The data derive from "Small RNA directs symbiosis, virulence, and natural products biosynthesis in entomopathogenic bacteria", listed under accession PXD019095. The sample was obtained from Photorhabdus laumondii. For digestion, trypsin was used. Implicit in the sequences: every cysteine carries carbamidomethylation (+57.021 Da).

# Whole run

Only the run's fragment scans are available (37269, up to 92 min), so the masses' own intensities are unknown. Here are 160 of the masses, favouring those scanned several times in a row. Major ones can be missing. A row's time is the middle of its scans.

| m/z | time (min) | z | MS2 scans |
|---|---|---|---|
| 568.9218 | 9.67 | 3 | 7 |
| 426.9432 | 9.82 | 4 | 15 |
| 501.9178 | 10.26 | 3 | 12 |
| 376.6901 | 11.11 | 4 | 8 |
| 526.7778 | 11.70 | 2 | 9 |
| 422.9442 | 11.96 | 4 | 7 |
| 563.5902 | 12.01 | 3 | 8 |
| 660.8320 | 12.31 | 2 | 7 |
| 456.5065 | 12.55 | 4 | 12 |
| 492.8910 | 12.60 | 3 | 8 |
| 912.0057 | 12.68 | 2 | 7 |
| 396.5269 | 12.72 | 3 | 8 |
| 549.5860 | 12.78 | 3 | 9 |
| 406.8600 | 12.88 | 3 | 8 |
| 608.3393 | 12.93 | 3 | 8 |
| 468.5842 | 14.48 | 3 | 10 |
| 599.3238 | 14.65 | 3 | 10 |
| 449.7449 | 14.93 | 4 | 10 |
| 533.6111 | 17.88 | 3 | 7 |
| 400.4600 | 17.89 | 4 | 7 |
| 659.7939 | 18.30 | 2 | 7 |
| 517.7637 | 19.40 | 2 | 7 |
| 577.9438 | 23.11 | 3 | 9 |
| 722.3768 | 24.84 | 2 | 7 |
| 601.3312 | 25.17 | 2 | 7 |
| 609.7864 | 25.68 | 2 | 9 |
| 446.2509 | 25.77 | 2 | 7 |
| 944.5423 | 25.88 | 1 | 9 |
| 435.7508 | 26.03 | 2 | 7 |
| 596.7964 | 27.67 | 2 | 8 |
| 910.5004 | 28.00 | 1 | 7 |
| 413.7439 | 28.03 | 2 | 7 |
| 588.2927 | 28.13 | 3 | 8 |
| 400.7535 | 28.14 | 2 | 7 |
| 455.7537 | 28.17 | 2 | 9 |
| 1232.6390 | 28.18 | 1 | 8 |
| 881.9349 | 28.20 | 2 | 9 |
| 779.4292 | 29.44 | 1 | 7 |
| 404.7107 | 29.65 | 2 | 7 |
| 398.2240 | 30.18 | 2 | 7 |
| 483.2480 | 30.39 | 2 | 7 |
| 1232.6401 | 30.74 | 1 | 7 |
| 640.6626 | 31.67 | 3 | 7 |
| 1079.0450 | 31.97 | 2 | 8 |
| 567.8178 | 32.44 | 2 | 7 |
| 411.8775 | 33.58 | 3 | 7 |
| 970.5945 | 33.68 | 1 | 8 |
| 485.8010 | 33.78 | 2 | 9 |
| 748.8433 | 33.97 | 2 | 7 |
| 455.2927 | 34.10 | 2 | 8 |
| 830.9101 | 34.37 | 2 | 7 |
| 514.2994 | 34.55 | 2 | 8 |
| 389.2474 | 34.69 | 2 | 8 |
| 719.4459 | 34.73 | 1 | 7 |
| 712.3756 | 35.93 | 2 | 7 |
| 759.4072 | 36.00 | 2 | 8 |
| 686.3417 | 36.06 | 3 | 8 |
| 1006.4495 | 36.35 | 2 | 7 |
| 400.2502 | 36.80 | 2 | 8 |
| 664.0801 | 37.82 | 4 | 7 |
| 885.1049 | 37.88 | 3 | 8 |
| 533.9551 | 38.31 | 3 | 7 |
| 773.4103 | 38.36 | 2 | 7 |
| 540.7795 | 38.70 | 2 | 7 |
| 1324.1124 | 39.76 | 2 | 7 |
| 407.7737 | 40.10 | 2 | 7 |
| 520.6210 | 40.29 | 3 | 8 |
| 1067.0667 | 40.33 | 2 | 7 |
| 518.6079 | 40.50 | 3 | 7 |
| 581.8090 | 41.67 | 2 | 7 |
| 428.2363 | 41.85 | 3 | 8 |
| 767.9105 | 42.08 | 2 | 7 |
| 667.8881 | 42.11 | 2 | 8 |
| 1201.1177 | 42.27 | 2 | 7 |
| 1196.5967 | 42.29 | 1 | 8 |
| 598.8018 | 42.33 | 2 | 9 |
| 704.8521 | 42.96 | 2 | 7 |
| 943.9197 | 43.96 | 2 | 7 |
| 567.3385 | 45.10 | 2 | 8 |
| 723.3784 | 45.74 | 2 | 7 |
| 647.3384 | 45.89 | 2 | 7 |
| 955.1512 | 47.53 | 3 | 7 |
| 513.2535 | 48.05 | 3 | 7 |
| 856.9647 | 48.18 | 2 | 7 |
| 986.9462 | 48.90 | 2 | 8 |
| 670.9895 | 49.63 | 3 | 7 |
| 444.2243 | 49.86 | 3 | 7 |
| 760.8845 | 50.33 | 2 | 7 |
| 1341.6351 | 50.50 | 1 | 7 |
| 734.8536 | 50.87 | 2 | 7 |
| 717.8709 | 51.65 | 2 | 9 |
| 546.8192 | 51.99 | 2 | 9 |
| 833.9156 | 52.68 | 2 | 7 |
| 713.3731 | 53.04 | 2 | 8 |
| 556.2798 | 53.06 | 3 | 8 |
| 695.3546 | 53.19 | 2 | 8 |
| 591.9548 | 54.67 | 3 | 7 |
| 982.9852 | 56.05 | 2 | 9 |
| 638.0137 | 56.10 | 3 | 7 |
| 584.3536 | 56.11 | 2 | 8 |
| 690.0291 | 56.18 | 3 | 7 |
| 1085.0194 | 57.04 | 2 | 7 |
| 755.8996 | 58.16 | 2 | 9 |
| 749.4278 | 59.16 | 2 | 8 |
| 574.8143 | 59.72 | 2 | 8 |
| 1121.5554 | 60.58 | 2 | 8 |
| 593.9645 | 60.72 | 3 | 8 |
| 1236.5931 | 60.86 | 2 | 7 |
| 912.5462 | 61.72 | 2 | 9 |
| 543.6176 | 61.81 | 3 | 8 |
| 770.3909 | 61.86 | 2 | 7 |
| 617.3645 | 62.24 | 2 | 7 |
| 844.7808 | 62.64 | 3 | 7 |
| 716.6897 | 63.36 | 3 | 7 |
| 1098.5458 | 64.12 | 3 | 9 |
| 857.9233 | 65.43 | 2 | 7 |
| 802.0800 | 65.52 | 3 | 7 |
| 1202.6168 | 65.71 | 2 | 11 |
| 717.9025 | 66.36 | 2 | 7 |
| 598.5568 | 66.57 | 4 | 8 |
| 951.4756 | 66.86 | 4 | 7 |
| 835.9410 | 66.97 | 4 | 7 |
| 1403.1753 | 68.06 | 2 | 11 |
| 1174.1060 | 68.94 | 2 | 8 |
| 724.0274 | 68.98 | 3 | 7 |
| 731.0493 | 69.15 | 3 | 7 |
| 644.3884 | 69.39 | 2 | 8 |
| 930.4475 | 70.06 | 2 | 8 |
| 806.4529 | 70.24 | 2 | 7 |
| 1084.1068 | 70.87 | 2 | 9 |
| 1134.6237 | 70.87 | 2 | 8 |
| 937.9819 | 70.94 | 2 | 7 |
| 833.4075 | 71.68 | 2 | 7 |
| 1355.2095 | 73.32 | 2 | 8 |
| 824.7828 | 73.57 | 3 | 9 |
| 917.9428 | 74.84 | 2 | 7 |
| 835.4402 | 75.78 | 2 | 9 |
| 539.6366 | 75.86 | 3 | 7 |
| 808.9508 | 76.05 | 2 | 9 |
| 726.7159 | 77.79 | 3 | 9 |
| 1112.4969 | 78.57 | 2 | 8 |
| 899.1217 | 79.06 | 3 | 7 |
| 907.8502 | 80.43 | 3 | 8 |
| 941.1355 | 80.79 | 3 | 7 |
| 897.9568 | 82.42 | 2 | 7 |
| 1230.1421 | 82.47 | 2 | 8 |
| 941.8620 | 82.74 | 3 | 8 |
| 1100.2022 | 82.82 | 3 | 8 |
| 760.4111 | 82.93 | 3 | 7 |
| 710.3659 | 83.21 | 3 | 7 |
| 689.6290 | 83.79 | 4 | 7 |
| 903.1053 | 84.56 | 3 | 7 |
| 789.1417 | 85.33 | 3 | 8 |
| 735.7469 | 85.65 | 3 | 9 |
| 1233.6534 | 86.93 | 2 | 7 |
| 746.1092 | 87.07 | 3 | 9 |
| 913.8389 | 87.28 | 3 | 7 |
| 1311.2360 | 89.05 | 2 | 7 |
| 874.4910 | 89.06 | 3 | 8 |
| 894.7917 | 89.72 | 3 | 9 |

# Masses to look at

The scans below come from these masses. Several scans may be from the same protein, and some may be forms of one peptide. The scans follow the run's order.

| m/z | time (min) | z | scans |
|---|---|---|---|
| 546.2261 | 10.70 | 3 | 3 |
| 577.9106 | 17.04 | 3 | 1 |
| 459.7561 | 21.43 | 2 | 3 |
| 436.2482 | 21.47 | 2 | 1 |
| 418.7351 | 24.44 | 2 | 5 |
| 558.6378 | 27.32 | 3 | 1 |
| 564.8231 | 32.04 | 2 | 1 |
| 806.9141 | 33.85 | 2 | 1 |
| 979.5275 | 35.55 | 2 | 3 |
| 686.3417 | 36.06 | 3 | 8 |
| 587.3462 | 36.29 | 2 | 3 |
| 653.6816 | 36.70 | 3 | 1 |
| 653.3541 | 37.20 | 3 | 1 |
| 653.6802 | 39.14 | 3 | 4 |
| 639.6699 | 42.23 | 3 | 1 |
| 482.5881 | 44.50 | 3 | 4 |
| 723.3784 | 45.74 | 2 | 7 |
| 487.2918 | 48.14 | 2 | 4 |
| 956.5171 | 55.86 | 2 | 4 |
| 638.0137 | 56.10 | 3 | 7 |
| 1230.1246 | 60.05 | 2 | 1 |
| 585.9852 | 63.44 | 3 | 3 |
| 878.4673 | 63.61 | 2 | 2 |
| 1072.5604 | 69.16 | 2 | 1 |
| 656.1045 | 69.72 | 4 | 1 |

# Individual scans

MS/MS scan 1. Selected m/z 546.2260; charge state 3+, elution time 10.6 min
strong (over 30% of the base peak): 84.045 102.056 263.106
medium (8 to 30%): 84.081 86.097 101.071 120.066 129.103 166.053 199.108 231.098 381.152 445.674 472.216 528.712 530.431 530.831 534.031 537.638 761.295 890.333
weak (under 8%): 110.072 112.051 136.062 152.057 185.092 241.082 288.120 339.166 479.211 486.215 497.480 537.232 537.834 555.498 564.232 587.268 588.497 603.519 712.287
Annotated peaks: no assignments
Rank 1: unassigned

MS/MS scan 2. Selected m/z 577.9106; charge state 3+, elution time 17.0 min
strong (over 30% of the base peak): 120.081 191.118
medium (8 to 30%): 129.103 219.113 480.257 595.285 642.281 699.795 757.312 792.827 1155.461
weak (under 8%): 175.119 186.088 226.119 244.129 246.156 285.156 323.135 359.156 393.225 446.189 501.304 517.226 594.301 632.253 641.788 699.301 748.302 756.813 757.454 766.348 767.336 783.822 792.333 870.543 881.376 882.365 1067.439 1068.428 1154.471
Annotated peaks: no assignments
Rank 1: unknown

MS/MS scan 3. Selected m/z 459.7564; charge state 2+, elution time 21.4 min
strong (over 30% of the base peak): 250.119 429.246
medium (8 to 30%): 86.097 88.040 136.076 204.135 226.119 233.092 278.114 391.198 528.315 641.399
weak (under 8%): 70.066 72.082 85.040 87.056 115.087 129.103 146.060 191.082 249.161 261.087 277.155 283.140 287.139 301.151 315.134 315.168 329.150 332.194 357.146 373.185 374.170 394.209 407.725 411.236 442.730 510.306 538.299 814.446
Annotated peaks: 204.135 y2 +GK | 332.194 y3 +Q | 429.246 y4 +P | 528.315 y5 +V | 641.399 y6 +L | 278.114 b2 +NY | 391.198 b3 +L | 129.103 y1-H2O | 315.168 y3-NH3 | 411.236 y4-H2O | 261.087 b2-NH3 | 373.185 b3-H2O | 374.170 b3-NH3 | 87.056 a1 | 250.119 a2 | 226.119 PQ internal | 249.161 YL-CO internal | 277.155 YL internal | 283.140 PQG internal | 70.066 immonium P | 72.082 immonium V | 86.097 immonium L/I | 136.076 immonium Y
Rank 1: NYLVPQGK
Certainty: secure, 99%
Competing matches: none in contention
Protein: Large ribosomal subunit protein bL9 (rplI, Q7MYU9)

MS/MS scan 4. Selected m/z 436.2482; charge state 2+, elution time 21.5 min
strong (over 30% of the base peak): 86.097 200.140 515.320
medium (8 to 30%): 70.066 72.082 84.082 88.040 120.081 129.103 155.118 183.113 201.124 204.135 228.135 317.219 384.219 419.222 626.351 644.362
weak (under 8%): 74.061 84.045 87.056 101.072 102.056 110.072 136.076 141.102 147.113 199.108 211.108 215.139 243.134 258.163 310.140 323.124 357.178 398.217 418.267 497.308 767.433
Annotated peaks: 147.113 y1 +K | 204.135 y2 +G | 317.219 y3 +L | 418.267 y4 +T | 515.320 y5 +P | 258.163 y5²⁺ | 644.362 y6 +E | 228.135 b2 +NI | 357.178 b3 +E | 129.103 y1-H2O | 201.124 y4-NH3²⁺ | 497.308 y5-H2O | 626.351 y6-H2O | 211.108 b2-NH3 | 87.056 a1 | 200.140 a2 | 199.108 PT internal | 215.139 TL internal | 243.134 IE internal | 70.066 immonium P | 74.061 immonium T | 84.045 immonium E-H2O | 84.082 immonium K-NH3 | 86.097 immonium L/I | 102.056 immonium E
Rank 1: NIEPTLGK
Certainty: secure, 99%
Competing matches: none in contention
Protein: tRNA 5-hydroxyuridine modification protein YegQ (GPY51_01270, A0A6L9JIT6)

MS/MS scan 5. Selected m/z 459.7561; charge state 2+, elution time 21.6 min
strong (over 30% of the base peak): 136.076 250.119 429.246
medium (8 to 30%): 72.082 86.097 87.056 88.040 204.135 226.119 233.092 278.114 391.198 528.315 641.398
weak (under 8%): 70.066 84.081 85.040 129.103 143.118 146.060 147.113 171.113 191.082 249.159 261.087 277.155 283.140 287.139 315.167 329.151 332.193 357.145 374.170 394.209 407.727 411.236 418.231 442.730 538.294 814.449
Same precursor as scan 3 and at about the same time. The peaks in common include scan 3's b2, b3, y2, y3, y4, y5 and y6.
Annotated peaks: 147.113 y1 +K | 204.135 y2 +G | 332.193 y3 +Q | 429.246 y4 +P | 528.315 y5 +V | 641.398 y6 +L | 278.114 b2 +NY | 391.198 b3 +L | 129.103 y1-H2O | 315.167 y3-NH3 | 411.236 y4-H2O | 261.087 b2-NH3 | 374.170 b3-NH3 | 87.056 a1 | 250.119 a2 | 226.119 PQ internal | 249.159 YL-CO internal | 277.155 YL internal | 283.140 PQG internal | 70.066 immonium P | 72.082 immonium V | 84.081 immonium K-NH3 | 86.097 immonium L/I | 136.076 immonium Y
Rank 1: NYLVPQGK
Certainty: secure, 99%
Competing matches: none in contention
Protein: Large ribosomal subunit protein bL9 (rplI, Q7MYU9)

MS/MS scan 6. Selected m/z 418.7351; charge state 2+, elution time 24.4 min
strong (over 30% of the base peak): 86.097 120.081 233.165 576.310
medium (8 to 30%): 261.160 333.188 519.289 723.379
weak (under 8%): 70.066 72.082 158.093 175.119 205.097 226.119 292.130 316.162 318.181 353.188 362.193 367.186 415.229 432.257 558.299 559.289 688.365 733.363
Annotated peaks: 175.119 y1 +R | 333.188 y3 +GT | 432.257 y4 +V | 519.289 y5 +S | 576.310 y6 +G | 723.379 y7 +F | 362.193 y7²⁺ | 261.160 b2 +LF | 318.181 b3 +G | 158.093 y1-NH3 | 316.162 y3-NH3 | 415.229 y4-NH3 | 558.299 y6-H2O | 559.289 y6-NH3 | 353.188 y7-H2O²⁺ | 233.165 a2 | 205.097 FG internal | 292.130 FGS internal | 72.082 immonium V | 86.097 immonium L/I | 120.081 immonium F
Rank 1: LFGSVGTR
Certainty: secure, 99%
Competing matches: none in contention
Protein: Large ribosomal subunit protein bL9 (rplI, Q7MYU9)

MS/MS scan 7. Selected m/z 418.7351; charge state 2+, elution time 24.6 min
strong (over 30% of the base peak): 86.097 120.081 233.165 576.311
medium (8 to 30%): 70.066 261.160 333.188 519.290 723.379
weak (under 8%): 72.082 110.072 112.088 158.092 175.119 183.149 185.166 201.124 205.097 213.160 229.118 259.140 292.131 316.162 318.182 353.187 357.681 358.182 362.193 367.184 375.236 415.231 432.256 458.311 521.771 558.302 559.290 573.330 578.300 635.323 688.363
Same precursor as scan 6 and at about the same time. The peaks in common include that scan's b3, y1, y3, y4, y5, y6, y7 and y7²⁺.
Annotated peaks: 175.119 y1 +R | 333.188 y3 +GT | 432.256 y4 +V | 519.290 y5 +S | 576.311 y6 +G | 723.379 y7 +F | 362.193 y7²⁺ | 261.160 b2 +LF | 318.182 b3 +G | 158.092 y1-NH3 | 259.140 y2-NH3 | 316.162 y3-NH3 | 415.231 y4-NH3 | 558.302 y6-H2O | 559.290 y6-NH3 | 353.187 y7-H2O²⁺ | 233.165 a2 | 205.097 FG internal | 292.131 FGS internal | 72.082 immonium V | 86.097 immonium L/I | 112.088 immonium R-NH3 | 120.081 immonium F
Rank 1: LFGSVGTR
Certainty: secure, 99%
Competing matches: none in contention
Protein: Large ribosomal subunit protein bL9 (rplI, Q7MYU9)

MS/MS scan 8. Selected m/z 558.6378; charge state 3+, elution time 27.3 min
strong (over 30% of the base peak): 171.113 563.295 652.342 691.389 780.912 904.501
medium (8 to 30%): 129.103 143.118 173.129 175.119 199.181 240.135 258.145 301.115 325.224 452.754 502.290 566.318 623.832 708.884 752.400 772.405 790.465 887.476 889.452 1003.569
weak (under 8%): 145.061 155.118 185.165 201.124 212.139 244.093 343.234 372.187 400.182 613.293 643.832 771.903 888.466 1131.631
Annotated peaks: 175.119 y1 +R | 563.295 y5 | 691.389 y6 +K | 790.465 y7 +V | 904.501 y8 +N | 452.754 y8²⁺ | 1003.569 y9 +V | 502.290 y9²⁺ | 1131.631 y10 +Q | 566.318 y10²⁺ | 623.832 y11²⁺ +D | 652.342 y12²⁺ +G | 708.884 y13²⁺ +L | 752.400 y14²⁺ +S | 780.912 y15²⁺ +G | 171.113 b2 +LG | 258.145 b3 +S | 887.476 y8-NH3 | 643.832 y12-NH3²⁺ | 771.903 y15-H2O²⁺ | 772.405 y15-NH3²⁺ | 240.135 b3-H2O | 143.118 a2 | 145.061 GS internal | 173.129 SL-CO internal | 201.124 SL internal | 244.093 DQ internal | 301.115 GDQ internal | 325.224 VKP internal | 400.182 GDQV internal | 888.466 y8-NH3 M+1
Rank 1: LGSLGDQVNVKPGYAR
Certainty: secure, 99%
Competing matches: none in contention
Protein: Large ribosomal subunit protein bL9 (rplI, Q7MYU9)

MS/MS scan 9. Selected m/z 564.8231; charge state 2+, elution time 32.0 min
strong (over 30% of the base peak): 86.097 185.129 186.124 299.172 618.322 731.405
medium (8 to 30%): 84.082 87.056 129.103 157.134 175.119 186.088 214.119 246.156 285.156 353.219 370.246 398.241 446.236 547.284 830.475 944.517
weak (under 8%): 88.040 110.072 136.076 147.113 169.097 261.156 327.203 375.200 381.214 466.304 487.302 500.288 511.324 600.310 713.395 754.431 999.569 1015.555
Annotated peaks: 175.119 y1 +R | 246.156 y2 +A | 375.200 y3 +E | 446.236 y4 +A | 547.284 y5 +T | 618.322 y6 +A | 731.405 y7 +L | 830.475 y8 +V | 944.517 y9 +N | 1015.555 y10 +A | 185.129 b2 +LA | 299.172 b3 +N | 398.241 b4 +V | 511.324 b5 +L | 600.310 y6-H2O | 713.395 y7-H2O | 381.214 b4-NH3 | 157.134 a2 | 370.246 a4 | 186.088 AN internal | 186.124 NV-CO internal | 214.119 NV internal | 285.156 ANV internal | 327.203 NVL internal | 86.097 immonium L/I | 87.056 immonium N
Rank 1: LANVLATAEAR
Certainty: secure, 99%
Competing matches: none in contention
Protein: Large ribosomal subunit protein bL9 (rplI, Q7MYU9)

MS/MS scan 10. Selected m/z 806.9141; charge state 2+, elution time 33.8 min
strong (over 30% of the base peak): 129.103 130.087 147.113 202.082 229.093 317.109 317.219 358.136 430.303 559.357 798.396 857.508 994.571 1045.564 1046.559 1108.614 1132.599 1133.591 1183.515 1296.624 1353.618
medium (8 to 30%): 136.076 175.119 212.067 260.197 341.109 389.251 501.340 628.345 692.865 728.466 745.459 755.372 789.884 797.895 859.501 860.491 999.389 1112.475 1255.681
Annotated peaks: 147.113 y1 +K | 260.197 y2 +I | 317.219 y3 +G | 430.303 y4 +L | 501.340 y5 +A | 728.466 y7 +NL | 857.508 y8 +E | 994.571 y9 +H | 1108.614 y10 +N | 1255.681 y11 +F | 628.345 y11²⁺ | 692.865 y12²⁺ +E | 229.093 b2 +NN | 358.136 b3 +E | 999.389 b8 | 1112.475 b9 +L | 1183.515 b10 +A | 1353.618 b12 +LG | 129.103 y1-H2O | 130.087 y1-NH3 | 212.067 b2-NH3 | 341.109 b3-NH3 | 798.396 p-NH3²⁺
Rank 1: NNEFNHENLALGIK
Certainty: probable, 90%
Competing matches: none in contention
Protein: tRNA 5-hydroxyuridine modification protein YegQ (GPY51_01270, A0A6L9JIT6)

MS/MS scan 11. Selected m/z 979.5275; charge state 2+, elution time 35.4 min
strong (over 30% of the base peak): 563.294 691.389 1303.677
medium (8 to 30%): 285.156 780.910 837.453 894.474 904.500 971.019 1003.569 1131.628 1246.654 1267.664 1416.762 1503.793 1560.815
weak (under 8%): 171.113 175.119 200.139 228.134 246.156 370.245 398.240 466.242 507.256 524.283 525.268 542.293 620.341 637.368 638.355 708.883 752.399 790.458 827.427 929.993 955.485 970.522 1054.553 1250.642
Compared with scan 8, the neutral mass is about 284.15 Da heavier. Shared peaks include scan 8's y6, y7, y8, y9, y10, y13²⁺, y14²⁺ and y15²⁺. Moved by the same mass: that scan's b3 to 542.293 (b6 here).
Annotated peaks: 175.119 y1 +R | 246.156 y2 +A | 466.242 y4 +GY | 563.294 y5 +P | 691.389 y6 +K | 790.458 y7 +V | 904.500 y8 +N | 1003.569 y9 +V | 1131.628 y10 +Q | 1246.654 y11 +D | 1303.677 y12 +G | 1416.762 y13 +L | 708.883 y13²⁺ | 1503.793 y14 +S | 752.399 y14²⁺ | 1560.815 y15 +G | 780.910 y15²⁺ | 837.453 y16²⁺ +L | 894.474 y17²⁺ +N | 929.993 y18²⁺ +A | 171.113 b2 +VA | 285.156 b3 +N | 398.240 b4 +L | 542.293 b6 +GS | 827.427 b9 +LGD | 955.485 b10 +Q | 1054.553 b11 +V | 1267.664 b13 +NV | 524.283 b6-H2O | 525.268 b6-NH3 | 637.368 b7-H2O | 638.355 b7-NH3 | 1250.642 b13-NH3 | 370.245 a4 | 970.522 p-H2O²⁺ | 971.019 p-NH3²⁺ | 200.139 NL-CO internal | 228.134 NL internal
Rank 1: VANLGSLGDQVNVKPGYAR
Certainty: secure, 99%
Competing matches: none in contention
Protein: Large ribosomal subunit protein bL9 (rplI, Q7MYU9)

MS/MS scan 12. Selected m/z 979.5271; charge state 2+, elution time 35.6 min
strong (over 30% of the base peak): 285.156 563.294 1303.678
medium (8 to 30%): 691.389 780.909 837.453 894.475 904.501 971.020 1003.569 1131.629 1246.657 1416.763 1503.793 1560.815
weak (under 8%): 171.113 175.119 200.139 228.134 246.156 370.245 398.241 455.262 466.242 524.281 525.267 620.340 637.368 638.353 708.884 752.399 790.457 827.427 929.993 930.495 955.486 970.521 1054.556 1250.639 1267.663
The same precursor as scan 11 and at about the same time. Shared peaks include scan 11's y13²⁺, y14, y14²⁺, y15, y15²⁺, y16²⁺, y17²⁺ and y18²⁺.
Annotated peaks: 175.119 y1 +R | 246.156 y2 +A | 466.242 y4 +GY | 563.294 y5 +P | 691.389 y6 +K | 790.457 y7 +V | 904.501 y8 +N | 1003.569 y9 +V | 1131.629 y10 +Q | 1246.657 y11 +D | 1303.678 y12 +G | 1416.763 y13 +L | 708.884 y13²⁺ | 1503.793 y14 +S | 752.399 y14²⁺ | 1560.815 y15 +G | 780.909 y15²⁺ | 837.453 y16²⁺ +L | 894.475 y17²⁺ +N | 929.993 y18²⁺ +A | 171.113 b2 +VA | 285.156 b3 +N | 398.241 b4 +L | 455.262 b5 +G | 827.427 b9 | 955.486 b10 +Q | 1054.556 b11 +V | 1267.663 b13 +NV | 524.281 b6-H2O | 525.267 b6-NH3 | 637.368 b7-H2O | 638.353 b7-NH3 | 1250.639 b13-NH3 | 370.245 a4 | 970.521 p-H2O²⁺ | 971.020 p-NH3²⁺ | 200.139 NL-CO internal | 228.134 NL internal | 930.495 y18²⁺ M+1
Rank 1: VANLGSLGDQVNVKPGYAR
Certainty: secure, 99%
Competing matches: none in contention
Protein: Large ribosomal subunit protein bL9 (rplI, Q7MYU9)

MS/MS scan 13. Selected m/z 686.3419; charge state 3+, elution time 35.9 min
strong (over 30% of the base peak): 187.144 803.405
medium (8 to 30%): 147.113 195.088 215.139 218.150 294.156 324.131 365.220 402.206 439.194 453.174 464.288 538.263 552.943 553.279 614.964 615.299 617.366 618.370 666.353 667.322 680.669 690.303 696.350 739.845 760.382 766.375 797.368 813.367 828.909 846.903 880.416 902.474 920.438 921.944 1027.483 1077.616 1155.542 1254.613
Annotated peaks: 147.113 y1 +K | 218.150 y2 +A | 365.220 y3 +F | 464.288 y4 +V | 666.353 y6 +SD | 803.405 y7 +H | 402.206 y7²⁺ | 902.474 y8 +V | 760.382 y13²⁺ | 828.909 y14²⁺ +H | 921.944 y16²⁺ +GE | 614.964 y16³⁺ | 215.139 b2 +TI | 538.263 b5 +GEH | 766.375 b7 +EV | 880.416 b8 +N | 1027.483 b9 +F | 1155.542 b10 +Q | 1254.613 b11 +V | 797.368 b14²⁺ +HSD | 846.903 b15²⁺ +V | 920.438 b16²⁺ +F | 187.144 a2 | 680.669 p-NH3³⁺ | 324.131 GEH internal | 439.194 VHSD internal | 453.174 GEHE internal | 615.299 y16³⁺ M+1
Rank 1: TIGEHEVNFQVHSDVFAK
Certainty: secure, 99%
Competing matches: none in contention
Protein: Large ribosomal subunit protein bL9 (rplI, Q7MYU9)

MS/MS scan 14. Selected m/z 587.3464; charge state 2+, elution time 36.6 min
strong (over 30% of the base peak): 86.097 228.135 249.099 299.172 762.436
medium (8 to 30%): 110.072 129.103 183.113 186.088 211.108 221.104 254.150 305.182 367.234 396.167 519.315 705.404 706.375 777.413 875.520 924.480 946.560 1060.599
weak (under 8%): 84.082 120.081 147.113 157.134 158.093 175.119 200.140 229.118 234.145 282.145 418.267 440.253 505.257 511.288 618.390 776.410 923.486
Annotated peaks: 147.113 y1 +K | 234.145 y2 +S | 305.182 y3 +A | 418.267 y4 +I | 519.315 y5 +T | 762.436 y8 +GSV | 875.520 y9 +L | 946.560 y10 +A | 1060.599 y11 +N | 228.135 b2 +IN | 299.172 b3 +A | 129.103 y1-H2O | 211.108 b2-NH3 | 282.145 b3-NH3 | 200.140 a2 | 158.093 NA-CO internal | 186.088 NA internal | 84.082 immonium K-NH3 | 86.097 immonium L/I
Rank 1: INALGSVTIASK
Certainty: secure, 99%
Competing matches: none in contention
Protein: Large ribosomal subunit protein bL9 (rplI, Q7MYU9)

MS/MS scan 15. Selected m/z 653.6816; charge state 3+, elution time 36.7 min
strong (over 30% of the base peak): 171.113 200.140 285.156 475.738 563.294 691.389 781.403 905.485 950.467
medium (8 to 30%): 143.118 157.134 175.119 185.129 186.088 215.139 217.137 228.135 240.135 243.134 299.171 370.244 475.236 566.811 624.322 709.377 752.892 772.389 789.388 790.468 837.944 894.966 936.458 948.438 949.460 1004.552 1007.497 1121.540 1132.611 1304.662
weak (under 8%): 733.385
Compared with scan 11, this peptide measures about 0.98 Da heavier. Shared peaks include scan 11's b2, b3, y1, y5 and y6. Moved by the same mass, divided by the ion's charge: that scan's y8 to 905.485, y9 to 1004.552, y10 to 1132.611, y12 to 1304.662, y13²⁺ to 709.377.
Annotated peaks: 175.119 y1 +R | 563.294 y5 | 691.389 y6 +K | 905.485 y8 +N(deam)V | 1004.552 y9 +V | 1132.611 y10 +Q | 566.811 y10²⁺ | 624.322 y11²⁺ +D | 1304.662 y12 +G | 709.377 y13²⁺ +L | 752.892 y14²⁺ +S | 781.403 y15²⁺ +G | 837.944 y16²⁺ +L | 894.966 y17²⁺ +N | 171.113 b2 +VA | 285.156 b3 +N | 143.118 a2 | 186.088 AN internal | 200.140 NL-CO internal | 228.135 NL internal | 299.171 ANL internal
Rank 1: VANLGSLGDQVN(deam)VKPGYAR
Certainty: secure, 99%
Competing matches: none in contention
Protein: Large ribosomal subunit protein bL9 (rplI, Q7MYU9)

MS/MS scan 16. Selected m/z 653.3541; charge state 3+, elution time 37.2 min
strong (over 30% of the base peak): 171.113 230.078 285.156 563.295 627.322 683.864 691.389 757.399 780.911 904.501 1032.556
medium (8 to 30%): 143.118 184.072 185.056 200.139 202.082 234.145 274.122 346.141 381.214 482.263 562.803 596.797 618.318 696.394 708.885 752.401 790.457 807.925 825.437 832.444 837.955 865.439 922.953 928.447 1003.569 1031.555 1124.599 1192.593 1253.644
The same neutral mass as scan 11, in a different charge state, but 2 min later. Shared peaks include that scan's y5, y6, y7, y8, y9, y13²⁺, y14²⁺ and y15²⁺.
Annotated peaks: 563.295 y5 | 691.389 y6 +K | 790.457 y7 +V | 904.501 y8 +N | 1003.569 y9 +V | 708.885 y13²⁺ | 752.401 y14²⁺ +S | 780.911 y15²⁺ +G | 171.113 b2 +VA | 285.156 b3 +N | 381.214 b4-NH3 | 143.118 a2
Rank 1: VANLGSLGDQVNVKPGYAR
Certainty: secure, 99%
Competing matches: none in contention
Protein: Large ribosomal subunit protein bL9 (rplI, Q7MYU9)
Probable co-eluting peptide: NDDTFIEGNKETLTFSK [z=3] - 230.078 b2 | 234.145 y2 | 482.263 y4 | 696.394 y6 | 825.437 y7 | 1124.599 y10 | 1253.644 y11

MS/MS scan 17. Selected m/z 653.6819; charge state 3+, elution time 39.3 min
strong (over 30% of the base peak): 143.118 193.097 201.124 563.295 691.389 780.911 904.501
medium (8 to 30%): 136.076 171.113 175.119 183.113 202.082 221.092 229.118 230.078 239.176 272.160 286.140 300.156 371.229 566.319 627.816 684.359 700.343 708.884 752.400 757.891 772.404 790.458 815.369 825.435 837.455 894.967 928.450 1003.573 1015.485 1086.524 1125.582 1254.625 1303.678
Annotated peaks: 175.119 y1 +R | 563.295 y5 | 691.389 y6 +K | 790.458 y7 +V | 904.501 y8 +N | 1003.573 y9 +V | 566.319 y10²⁺ +Q | 1303.678 y12 +GD | 708.884 y13²⁺ +L | 752.400 y14²⁺ +S | 780.911 y15²⁺ +G | 837.455 y16²⁺ +L | 894.967 y17²⁺ +N(deam) | 171.113 b2 +VA | 286.140 b3 +N(deam) | 772.404 y15-NH3²⁺ | 143.118 a2 | 183.113 SL-H2O internal | 193.097 GY-CO internal | 201.124 SL internal | 221.092 GY internal | 229.118 N(deam)L internal | 300.156 AN(deam)L internal | 371.229 LGSL internal | 136.076 immonium Y
Rank 1: VAN(deam)LGSLGDQVNVKPGYAR
Certainty: uncertain, 40%
Competing matches: none in contention
Protein: Large ribosomal subunit protein bL9 (rplI, Q7MYU9), if the peptide is right

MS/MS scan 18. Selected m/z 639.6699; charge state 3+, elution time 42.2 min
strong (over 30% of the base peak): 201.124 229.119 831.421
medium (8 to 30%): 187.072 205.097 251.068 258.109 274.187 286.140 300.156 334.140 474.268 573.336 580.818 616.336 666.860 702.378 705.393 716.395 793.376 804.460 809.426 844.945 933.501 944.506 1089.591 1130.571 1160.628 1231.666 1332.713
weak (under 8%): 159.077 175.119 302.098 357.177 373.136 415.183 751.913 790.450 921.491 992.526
Annotated peaks: 175.119 y1 +R | 274.187 y2 +V | 705.393 y6 | 804.460 y7 +V | 933.501 y8 +E | 1089.591 y10 +GV | 1160.628 y11 +A | 580.818 y11²⁺ | 1231.666 y12 +A | 616.336 y12²⁺ | 1332.713 y13 +T | 666.860 y13²⁺ | 716.395 y14²⁺ +V | 751.913 y15²⁺ +A | 809.426 y16²⁺ +D | 844.945 y17²⁺ +A | 229.119 b2 +DI | 300.156 b3 +A | 415.183 b4 +D | 201.124 a2 | 159.077 AD-CO internal | 187.072 AD internal | 258.109 ADA internal | 286.140 DAV internal | 357.177 ADAV internal
Rank 1: DIADAVTAAGVEVSKSEVR
Certainty: secure, 99%
Competing matches: none in contention
Protein: Large ribosomal subunit protein bL9 (rplI, Q7MYU9)
Probable co-eluting peptide: FGEIEEVELGR [z=2] - 205.097 b2 | 334.140 b3 | 474.268 y4 | 573.336 y5 | 702.378 y6 | 831.421 y7 | 944.506 y8 | 1130.571 y10

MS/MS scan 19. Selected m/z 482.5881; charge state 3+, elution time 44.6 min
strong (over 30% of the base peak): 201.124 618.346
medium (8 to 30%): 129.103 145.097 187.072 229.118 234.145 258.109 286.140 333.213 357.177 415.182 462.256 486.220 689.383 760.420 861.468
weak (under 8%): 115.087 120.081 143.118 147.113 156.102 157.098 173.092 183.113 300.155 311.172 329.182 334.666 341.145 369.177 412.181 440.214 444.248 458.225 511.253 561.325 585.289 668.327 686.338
Relative to scan 18, the neutral mass is about 471.25 Da lighter. Recurring here: scan 18's b2, b3 and b4. Shifted by that mass: scan 18's y6 to 234.145 (y2 here), y7 to 333.213 (y3 here), y8 to 462.256 (y4 here), y10 to 618.346 (y6 here), y11 to 689.383 (y7 here).
Annotated peaks: 147.113 y1 +K | 234.145 y2 +S | 333.213 y3 +V | 462.256 y4 +E | 561.325 y5 +V | 618.346 y6 +G | 689.383 y7 +A | 760.420 y8 +A | 861.468 y9 +T | 229.118 b2 +DI | 300.155 b3 +A | 415.182 b4 +D | 486.220 b5 +A | 585.289 b6 +V | 686.338 b7 +T | 129.103 y1-H2O | 444.248 y4-H2O | 668.327 b7-H2O | 201.124 a2 | 458.225 a5 | 145.097 TA-CO internal | 157.098 GV internal | 173.092 TA internal | 187.072 AD internal | 258.109 ADA internal | 286.140 DAV internal | 357.177 ADAV internal
Rank 1: DIADAVTAAGVEVSK
Certainty: secure, 99%
Competing matches: none in contention
Protein: Large ribosomal subunit protein bL9 (rplI, Q7MYU9)

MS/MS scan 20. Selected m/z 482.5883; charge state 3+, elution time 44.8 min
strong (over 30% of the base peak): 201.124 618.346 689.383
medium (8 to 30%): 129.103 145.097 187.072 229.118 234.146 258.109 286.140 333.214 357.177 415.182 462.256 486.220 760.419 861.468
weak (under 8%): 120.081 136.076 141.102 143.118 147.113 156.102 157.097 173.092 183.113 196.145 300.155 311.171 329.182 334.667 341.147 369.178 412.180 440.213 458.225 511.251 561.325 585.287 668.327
The same precursor as scan 19 and at about the same time. Shared peaks include that scan's y2, y3, y4, y5, y6, y7, y8 and y9.
Annotated peaks: 147.113 y1 +K | 234.146 y2 +S | 333.214 y3 +V | 462.256 y4 +E | 561.325 y5 +V | 618.346 y6 +G | 689.383 y7 +A | 760.419 y8 +A | 861.468 y9 +T | 229.118 b2 +DI | 300.155 b3 +A | 415.182 b4 +D | 486.220 b5 +A | 585.287 b6 +V | 129.103 y1-H2O | 668.327 b7-H2O | 201.124 a2 | 458.225 a5 | 145.097 TA-CO internal | 157.097 GV internal | 173.092 TA internal | 187.072 AD internal | 258.109 ADA internal | 286.140 DAV internal | 357.177 ADAV internal
Rank 1: DIADAVTAAGVEVSK
Certainty: secure, 99%
Competing matches: none in contention
Protein: Large ribosomal subunit protein bL9 (rplI, Q7MYU9)

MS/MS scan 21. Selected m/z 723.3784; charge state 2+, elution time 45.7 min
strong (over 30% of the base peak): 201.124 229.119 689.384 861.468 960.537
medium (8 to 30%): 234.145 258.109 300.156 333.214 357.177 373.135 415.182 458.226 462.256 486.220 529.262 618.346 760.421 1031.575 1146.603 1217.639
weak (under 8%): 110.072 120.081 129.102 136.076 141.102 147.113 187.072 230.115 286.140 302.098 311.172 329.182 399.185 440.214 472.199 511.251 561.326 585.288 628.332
The same neutral mass as scan 19, in a different charge state. Shared peaks include that scan's y2, y3, y4, y5, y6, y7, y8 and y9.
Annotated peaks: 147.113 y1 +K | 234.145 y2 +S | 333.214 y3 +V | 462.256 y4 +E | 561.326 y5 +V | 618.346 y6 +G | 689.384 y7 +A | 760.421 y8 +A | 861.468 y9 +T | 960.537 y10 +V | 1031.575 y11 +A | 1146.603 y12 +D | 1217.639 y13 +A | 229.119 b2 +DI | 300.156 b3 +A | 415.182 b4 +D | 486.220 b5 +A | 585.288 b6 +V | 129.102 y1-H2O | 201.124 a2 | 458.226 a5 | 187.072 AD internal | 258.109 ADA internal | 286.140 DAV internal | 357.177 ADAV internal
Rank 1: DIADAVTAAGVEVSK
Certainty: secure, 99%
Competing matches: none in contention
Protein: Large ribosomal subunit protein bL9 (rplI, Q7MYU9)

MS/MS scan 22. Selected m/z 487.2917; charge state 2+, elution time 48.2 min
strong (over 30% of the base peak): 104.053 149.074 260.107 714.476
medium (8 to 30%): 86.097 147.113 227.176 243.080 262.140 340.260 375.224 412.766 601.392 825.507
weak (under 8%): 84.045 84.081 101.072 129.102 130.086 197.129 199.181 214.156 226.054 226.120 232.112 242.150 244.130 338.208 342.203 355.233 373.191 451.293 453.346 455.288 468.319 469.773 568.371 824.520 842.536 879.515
Annotated peaks: 147.113 y1 +K | 262.140 y2 +D | 375.224 y3 +L | 601.392 y5 +IL | 714.476 y6 +I | 842.536 y7 +Q | 260.107 b2 +MQ | 373.191 b3 +I | 129.102 y1-H2O | 130.086 y1-NH3 | 244.130 y2-H2O | 824.520 y7-H2O | 825.507 y7-NH3 | 412.766 y7-H2O²⁺ | 243.080 b2-NH3 | 232.112 a2 | 199.181 II-CO internal | 214.156 QI-CO internal | 227.176 II internal | 242.150 QI internal | 340.260 IIL internal | 342.203 LLD internal | 355.233 QII internal | 453.346 IILL internal | 455.288 ILLD internal | 468.319 QIIL internal | 84.045 immonium Q-NH3 | 84.081 immonium K-NH3 | 86.097 immonium L/I | 101.072 immonium Q | 104.053 immonium M
Rank 1: MQIILLDK
Certainty: secure, 99%
Competing matches: none in contention
Protein: Large ribosomal subunit protein bL9 (rplI, Q7MYU9)

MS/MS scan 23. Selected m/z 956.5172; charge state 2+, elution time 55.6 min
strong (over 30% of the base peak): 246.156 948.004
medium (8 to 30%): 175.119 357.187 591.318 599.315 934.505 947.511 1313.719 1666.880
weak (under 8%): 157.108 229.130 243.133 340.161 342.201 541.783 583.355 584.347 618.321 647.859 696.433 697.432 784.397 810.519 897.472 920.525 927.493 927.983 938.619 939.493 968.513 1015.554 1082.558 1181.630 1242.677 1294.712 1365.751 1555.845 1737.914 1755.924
Against scan 9, this peptide measures about 783.39 Da heavier. Recurring here: scan 9's y1, y2, y6 and y10. Moved by the same mass: scan 9's b2 to 968.513 (b9 here), b3 to 1082.558 (b10 here), b4 to 1181.630 (b11 here), b5 to 1294.712 (b12 here).
Annotated peaks: 175.119 y1 +R | 246.156 y2 +A | 618.321 y6 | 1015.554 y10 | 1242.677 y12 +NL | 1313.719 y13 +A | 1555.845 y15 +LE | 1755.924 y17 +AE | 357.187 b3 +RAE | 599.315 b5 +LE | 784.397 b7 +AN | 897.472 b8 +L | 968.513 b9 +A | 1082.558 b10 +N | 541.783 b10²⁺ | 1181.630 b11 +V | 591.318 b11²⁺ | 1294.712 b12 +L | 647.859 b12²⁺ | 1365.751 b13 +A | 1666.880 b16 +TAE | 1737.914 b17 +A | 157.108 y1-H2O | 229.130 y2-NH3 | 927.493 y9-NH3 | 340.161 b3-NH3 | 947.511 p-H2O²⁺ | 948.004 p-NH3²⁺ | 243.133 EL internal
Rank 1: RAELEANLANVLATAEAR
Certainty: secure, 99%
Competing matches: none in contention
Protein: Large ribosomal subunit protein bL9 (rplI, Q7MYU9)

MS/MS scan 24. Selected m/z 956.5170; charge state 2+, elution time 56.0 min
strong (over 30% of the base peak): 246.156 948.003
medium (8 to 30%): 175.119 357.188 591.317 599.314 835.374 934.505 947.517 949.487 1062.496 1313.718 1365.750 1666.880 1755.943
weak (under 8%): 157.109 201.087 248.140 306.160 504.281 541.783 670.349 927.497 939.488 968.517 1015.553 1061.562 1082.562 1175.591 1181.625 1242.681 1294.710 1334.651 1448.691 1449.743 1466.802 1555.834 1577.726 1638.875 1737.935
Same precursor as scan 23 and at about the same time. The peaks in common include scan 23's b13, b16, y1, y2, y10, y12, y13 and y15.
Annotated peaks: 175.119 y1 +R | 246.156 y2 +A | 1015.553 y10 | 1242.681 y12 +NL | 1313.718 y13 +A | 1555.834 y15 +LE | 357.188 b3 +RAE | 599.314 b5 +LE | 670.349 b6 +A | 968.517 b9 +NLA | 1082.562 b10 +N | 541.783 b10²⁺ | 1181.625 b11 +V | 591.317 b11²⁺ | 1294.710 b12 +L | 1365.750 b13 +A | 1466.802 b14 +T | 1666.880 b16 +AE | 157.109 y1-H2O | 927.497 y9-NH3 | 1638.875 a16 | 947.517 p-H2O²⁺ | 948.003 p-NH3²⁺ | 201.087 AE internal
Rank 1: RAELEANLANVLATAEAR
Certainty: secure, 99%
Competing matches: none in contention
Protein: Large ribosomal subunit protein bL9 (rplI, Q7MYU9)

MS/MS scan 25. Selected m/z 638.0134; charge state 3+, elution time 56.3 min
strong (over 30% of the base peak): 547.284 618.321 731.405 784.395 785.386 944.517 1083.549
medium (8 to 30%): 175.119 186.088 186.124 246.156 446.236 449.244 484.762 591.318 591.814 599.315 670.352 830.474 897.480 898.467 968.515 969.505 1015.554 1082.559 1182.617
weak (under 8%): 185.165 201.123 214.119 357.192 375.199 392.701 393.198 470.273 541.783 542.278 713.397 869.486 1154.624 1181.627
The same neutral mass as scan 24, in a different charge state and at about the same time. The peaks in common include scan 24's b9, b10, b10²⁺, b11, b11²⁺, y1, y2 and y10.
Annotated peaks: 175.119 y1 +R | 246.156 y2 +A | 375.199 y3 +E | 446.236 y4 +A | 547.284 y5 +T | 618.321 y6 +A | 731.405 y7 +L | 830.474 y8 +V | 944.517 y9 +N | 1015.554 y10 +A | 357.192 b3 +RAE | 470.273 b4 +L | 599.315 b5 +E | 670.352 b6 +A | 784.395 b7 +N | 392.701 b7²⁺ | 897.480 b8 +L | 449.244 b8²⁺ | 968.515 b9 +A | 484.762 b9²⁺ | 1082.559 b10 +N | 541.783 b10²⁺ | 1181.627 b11 +V | 591.318 b11²⁺ | 713.397 y7-H2O | 869.486 a8 | 186.088 AN internal | 186.124 NV-CO internal | 214.119 NV internal | 393.198 b7²⁺ M+1 | 542.278 b10²⁺ M+1 | 591.814 b11²⁺ M+1 | 785.386 b7 M+1
Rank 1: RAELEANLANVLATAEAR
Certainty: secure, 99%
Competing matches: none in contention
Protein: Large ribosomal subunit protein bL9 (rplI, Q7MYU9)

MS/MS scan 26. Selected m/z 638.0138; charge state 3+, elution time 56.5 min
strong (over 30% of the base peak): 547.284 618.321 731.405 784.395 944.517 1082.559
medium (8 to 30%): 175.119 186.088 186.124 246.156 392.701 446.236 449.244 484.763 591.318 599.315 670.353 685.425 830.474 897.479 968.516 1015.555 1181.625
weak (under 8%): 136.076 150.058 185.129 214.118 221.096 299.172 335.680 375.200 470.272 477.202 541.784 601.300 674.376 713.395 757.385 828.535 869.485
The same neutral mass as scan 24, at another charge. The peaks in common include that scan's b9, b10, b10²⁺, b11, b11²⁺, y1, y2 and y10.
Annotated peaks: 175.119 y1 +R | 246.156 y2 +A | 375.200 y3 +E | 446.236 y4 +A | 547.284 y5 +T | 618.321 y6 +A | 731.405 y7 +L | 830.474 y8 +V | 944.517 y9 +N | 1015.555 y10 +A | 470.272 b4 | 599.315 b5 +E | 670.353 b6 +A | 335.680 b6²⁺ | 784.395 b7 +N | 392.701 b7²⁺ | 897.479 b8 +L | 449.244 b8²⁺ | 968.516 b9 +A | 484.763 b9²⁺ | 1082.559 b10 +N | 541.784 b10²⁺ | 1181.625 b11 +V | 591.318 b11²⁺ | 601.300 y6-NH3 | 713.395 y7-H2O | 674.376 b13-H2O²⁺ | 869.485 a8 | 185.129 LA internal | 186.088 AN internal | 186.124 NV-CO internal | 214.118 NV internal | 299.172 ANL internal
Rank 1: RAELEANLANVLATAEAR
Certainty: secure, 99%
Competing matches: none in contention
Protein: Large ribosomal subunit protein bL9 (rplI, Q7MYU9)

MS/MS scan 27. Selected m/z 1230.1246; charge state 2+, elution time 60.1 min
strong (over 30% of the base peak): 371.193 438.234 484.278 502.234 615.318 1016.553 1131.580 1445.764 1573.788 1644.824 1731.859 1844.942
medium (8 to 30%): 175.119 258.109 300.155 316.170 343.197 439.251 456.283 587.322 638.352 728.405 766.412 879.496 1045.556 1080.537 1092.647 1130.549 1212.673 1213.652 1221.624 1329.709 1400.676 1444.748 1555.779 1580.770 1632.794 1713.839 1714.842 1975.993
Annotated peaks: no assignments
Rank 1: no reliable match

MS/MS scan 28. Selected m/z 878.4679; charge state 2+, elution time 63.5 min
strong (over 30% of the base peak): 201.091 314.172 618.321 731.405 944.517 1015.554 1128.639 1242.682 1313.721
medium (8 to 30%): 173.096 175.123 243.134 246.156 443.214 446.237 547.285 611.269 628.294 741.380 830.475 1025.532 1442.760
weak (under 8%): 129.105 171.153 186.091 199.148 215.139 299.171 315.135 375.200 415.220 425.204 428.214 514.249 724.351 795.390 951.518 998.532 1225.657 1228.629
Compared with scan 25, the neutral mass is about 156.10 Da lighter. The peaks in common include that scan's y3, y4, y5, y6, y7, y8, y9 and y10. Shifted by that mass: that scan's b4 to 314.172 (b3 here), b5 to 443.214 (b4 here), b6 to 514.249 (b5 here), b7 to 628.294 (b6 here), b8 to 741.380 (b7 here).
Annotated peaks: 246.156 y2 +AR | 375.200 y3 +E | 446.237 y4 +A | 547.285 y5 +T | 618.321 y6 +A | 731.405 y7 +L | 830.475 y8 +V | 944.517 y9 +N | 1015.554 y10 +A | 1128.639 y11 +L | 1242.682 y12 +N | 1313.721 y13 +A | 1442.760 y14 +E | 314.172 b3 +AEL | 443.214 b4 +E | 514.249 b5 +A | 628.294 b6 +N | 741.380 b7 +L | 1025.532 b10 +ANV | 998.532 y10-NH3 | 1225.657 y12-NH3 | 425.204 b4-H2O | 611.269 b6-NH3 | 724.351 b7-NH3 | 795.390 b8-NH3 | 415.220 a4 | 173.096 AT internal | 186.091 AN internal | 201.091 EA internal | 215.139 EL-CO internal | 243.134 EL internal | 299.171 ANL internal | 315.135 EAN internal | 428.214 LEAN internal
Rank 1: AELEANLANVLATAEAR
Certainty: secure, 99%
Competing matches: none in contention
Protein: Large ribosomal subunit protein bL9 (rplI, Q7MYU9)

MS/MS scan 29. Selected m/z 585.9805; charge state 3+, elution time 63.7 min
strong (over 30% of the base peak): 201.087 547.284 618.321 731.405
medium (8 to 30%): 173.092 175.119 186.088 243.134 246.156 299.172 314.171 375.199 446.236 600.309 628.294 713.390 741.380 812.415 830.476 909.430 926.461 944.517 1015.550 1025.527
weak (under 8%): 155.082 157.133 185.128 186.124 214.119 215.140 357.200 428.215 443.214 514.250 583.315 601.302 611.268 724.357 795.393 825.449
Same neutral mass as scan 28, in a different charge state and at about the same time. The peaks in common include scan 28's y3, y4, y5, y6, y7, y8, y9 and y10.
Annotated peaks: 175.119 y1 +R | 246.156 y2 +A | 375.199 y3 +E | 446.236 y4 +A | 547.284 y5 +T | 618.321 y6 +A | 731.405 y7 +L | 830.476 y8 +V | 944.517 y9 +N | 1015.550 y10 +A | 201.087 b2 +AE | 314.171 b3 +L | 443.214 b4 +E | 514.250 b5 +A | 628.294 b6 +N | 741.380 b7 +L | 812.415 b8 +A | 926.461 b9 +N | 1025.527 b10 +V | 600.309 y6-H2O | 713.390 y7-H2O | 611.268 b6-NH3 | 724.357 b7-NH3 | 795.393 b8-NH3 | 909.430 b9-NH3 | 173.092 a2 | 157.133 LA-CO internal | 185.128 LA internal | 186.088 AN internal | 186.124 NV-CO internal | 214.119 NV internal | 215.140 EL-CO internal | 243.134 EL internal | 299.172 ANL internal | 428.215 LEAN internal
Rank 1: AELEANLANVLATAEAR
Certainty: secure, 99%
Competing matches: none in contention
Protein: Large ribosomal subunit protein bL9 (rplI, Q7MYU9)

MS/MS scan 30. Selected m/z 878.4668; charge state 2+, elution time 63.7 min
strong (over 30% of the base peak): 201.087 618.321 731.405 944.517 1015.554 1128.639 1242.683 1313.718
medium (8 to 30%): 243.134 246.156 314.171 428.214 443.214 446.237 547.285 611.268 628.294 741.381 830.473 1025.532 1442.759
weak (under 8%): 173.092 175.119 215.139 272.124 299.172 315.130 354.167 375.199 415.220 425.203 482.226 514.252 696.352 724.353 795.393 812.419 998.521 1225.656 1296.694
The same neutral mass as scan 29, at another charge and at about the same time. Recurring here: that scan's y3, y4, y5, y6, y7, y8, y9 and y10.
Annotated peaks: 175.119 y1 +R | 246.156 y2 +A | 375.199 y3 +E | 446.237 y4 +A | 547.285 y5 +T | 618.321 y6 +A | 731.405 y7 +L | 830.473 y8 +V | 944.517 y9 +N | 1015.554 y10 +A | 1128.639 y11 +L | 1242.683 y12 +N | 1313.718 y13 +A | 1442.759 y14 +E | 201.087 b2 +AE | 314.171 b3 +L | 443.214 b4 +E | 514.252 b5 +A | 628.294 b6 +N | 741.381 b7 +L | 812.419 b8 +A | 1025.532 b10 +NV | 998.521 y10-NH3 | 1225.656 y12-NH3 | 1296.694 y13-NH3 | 425.203 b4-H2O | 611.268 b6-NH3 | 724.353 b7-NH3 | 795.393 b8-NH3 | 173.092 a2 | 415.220 a4 | 215.139 EL-CO internal | 243.134 EL internal | 272.124 AEA internal | 299.172 ANL internal | 315.130 EAN internal | 428.214 LEAN internal
Rank 1: AELEANLANVLATAEAR
Certainty: secure, 99%
Competing matches: none in contention
Protein: Large ribosomal subunit protein bL9 (rplI, Q7MYU9)

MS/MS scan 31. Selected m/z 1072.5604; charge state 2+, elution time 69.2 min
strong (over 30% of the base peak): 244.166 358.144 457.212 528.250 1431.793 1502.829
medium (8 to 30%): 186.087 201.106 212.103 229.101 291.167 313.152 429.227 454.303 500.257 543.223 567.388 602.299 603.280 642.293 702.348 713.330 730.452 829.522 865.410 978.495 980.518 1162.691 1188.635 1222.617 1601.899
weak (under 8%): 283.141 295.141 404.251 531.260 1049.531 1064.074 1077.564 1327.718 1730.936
Annotated peaks: 244.166 y2 +PK | 454.303 y4 +PI | 567.388 y5 +L | 730.452 y6 +Y | 829.522 y7 +V | 1162.691 y10 +GYI | 1431.793 y13 +PGD | 1502.829 y14 +A | 1601.899 y15 +V | 1730.936 y16 +E | 186.087 b2 +GQ | 283.141 b3 +P | 543.223 b5 +ME | 642.293 b6 +V | 713.330 b7 +A | 201.106 PM-CO internal | 229.101 PM internal | 358.144 PME internal | 457.212 PMEV internal | 528.250 PMEVA internal | 603.280 PGDGYI internal
Rank 1: GQPMEVAPGDGYIVYLPIPK
Certainty: secure, 99%
Competing matches: none in contention
Protein: tRNA 5-hydroxyuridine modification protein YegQ (GPY51_01270, A0A6L9JIT6)

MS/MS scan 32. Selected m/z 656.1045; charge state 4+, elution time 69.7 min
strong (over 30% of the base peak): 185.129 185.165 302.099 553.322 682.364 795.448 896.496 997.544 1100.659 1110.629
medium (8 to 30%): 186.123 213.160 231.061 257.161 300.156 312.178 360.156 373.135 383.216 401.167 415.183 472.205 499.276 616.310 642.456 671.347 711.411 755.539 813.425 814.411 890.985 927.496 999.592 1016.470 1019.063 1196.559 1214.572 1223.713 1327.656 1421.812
Annotated peaks: 312.178 y2 +HR | 383.216 y3 +A | 553.322 y5 +GL | 682.364 y6 +E | 795.448 y7 +L | 896.496 y8 +T | 997.544 y9 +T | 499.276 y9²⁺ | 1110.629 y10 +L | 1223.713 y11 +L | 1421.812 y13 +PT | 711.411 y13²⁺ | 890.985 y16²⁺ +PFD | 1019.063 y19²⁺ +AGK | 185.129 b2 +AI | 300.156 b3 +D | 415.183 b4 +D | 186.123 GK internal | 231.061 DD internal | 257.161 AGK internal | 302.099 DDA internal | 360.156 PFD internal | 401.167 DDAV internal | 671.347 PFDPTL internal
Rank 1: AIDDAVAGKPFDPTLLTTLEGLAHR
Certainty: secure, 99%
Competing matches: none in contention
Protein: tRNA 5-hydroxyuridine modification protein YegQ (GPY51_01270, A0A6L9JIT6)

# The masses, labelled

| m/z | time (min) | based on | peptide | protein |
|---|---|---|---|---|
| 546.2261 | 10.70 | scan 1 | unknown | - |
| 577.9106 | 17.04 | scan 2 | unknown | - |
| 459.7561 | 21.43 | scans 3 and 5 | NYLVPQGK | rplI |
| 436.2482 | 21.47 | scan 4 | NIEPTLGK | tRNA 5-hydroxyuridine modification protein YegQ (A0A6L9JIT6) |
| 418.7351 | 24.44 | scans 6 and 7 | LFGSVGTR | rplI |
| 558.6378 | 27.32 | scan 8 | LGSLGDQVNVKPGYAR | rplI |
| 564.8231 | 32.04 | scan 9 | LANVLATAEAR | rplI |
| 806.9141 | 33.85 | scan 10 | NNEFNHENLALGIK | tRNA 5-hydroxyuridine modification protein YegQ (A0A6L9JIT6) |
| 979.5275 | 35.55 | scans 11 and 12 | VANLGSLGDQVNVKPGYAR | rplI |
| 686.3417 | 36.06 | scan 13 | TIGEHEVNFQVHSDVFAK | rplI |
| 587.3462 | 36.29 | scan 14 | INALGSVTIASK | rplI |
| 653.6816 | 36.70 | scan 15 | VANLGSLGDQVN(deam)VKPGYAR | rplI |
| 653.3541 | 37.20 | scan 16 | VANLGSLGDQVNVKPGYAR | rplI |
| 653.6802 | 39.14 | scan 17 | VAN(deam)LGSLGDQVNVKPGYAR (only a guess) | rplI, if the peptide is right |
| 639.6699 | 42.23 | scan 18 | DIADAVTAAGVEVSKSEVR | rplI |
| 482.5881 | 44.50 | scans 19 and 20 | DIADAVTAAGVEVSK | rplI |
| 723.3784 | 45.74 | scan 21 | DIADAVTAAGVEVSK | rplI |
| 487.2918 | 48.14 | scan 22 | MQIILLDK | rplI |
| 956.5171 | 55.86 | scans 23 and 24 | RAELEANLANVLATAEAR | rplI |
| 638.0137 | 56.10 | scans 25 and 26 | RAELEANLANVLATAEAR | rplI |
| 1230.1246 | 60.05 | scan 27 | unknown | - |
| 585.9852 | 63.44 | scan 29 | AELEANLANVLATAEAR | rplI |
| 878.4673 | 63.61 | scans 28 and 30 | AELEANLANVLATAEAR | rplI |
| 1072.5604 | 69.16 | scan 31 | GQPMEVAPGDGYIVYLPIPK | tRNA 5-hydroxyuridine modification protein YegQ (A0A6L9JIT6) |
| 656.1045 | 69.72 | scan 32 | AIDDAVAGKPFDPTLLTTLEGLAHR | tRNA 5-hydroxyuridine modification protein YegQ (A0A6L9JIT6) |

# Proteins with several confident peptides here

- Scans 3, 5, 6, 7, 8, 9, 11, 12, 13, 14, 15, 16, 18, 19, 20, 21, 22, 23, 24, 25, 26, 28, 29 and 30: 12 peptides of Large ribosomal subunit protein bL9 (rplI, Q7MYU9). These scans cover residues 1-35, 51-68, 72-83, 90-116 and 124-141 of its 150 residues. Scan 17 may belong here too.
- Scans 4, 10, 31 and 32: 4 peptides of tRNA 5-hydroxyuridine modification protein YegQ (GPY51_01270, A0A6L9JIT6). These scans cover residues 40-53, 225-232, 308-332 and 410-429 of its 458 residues.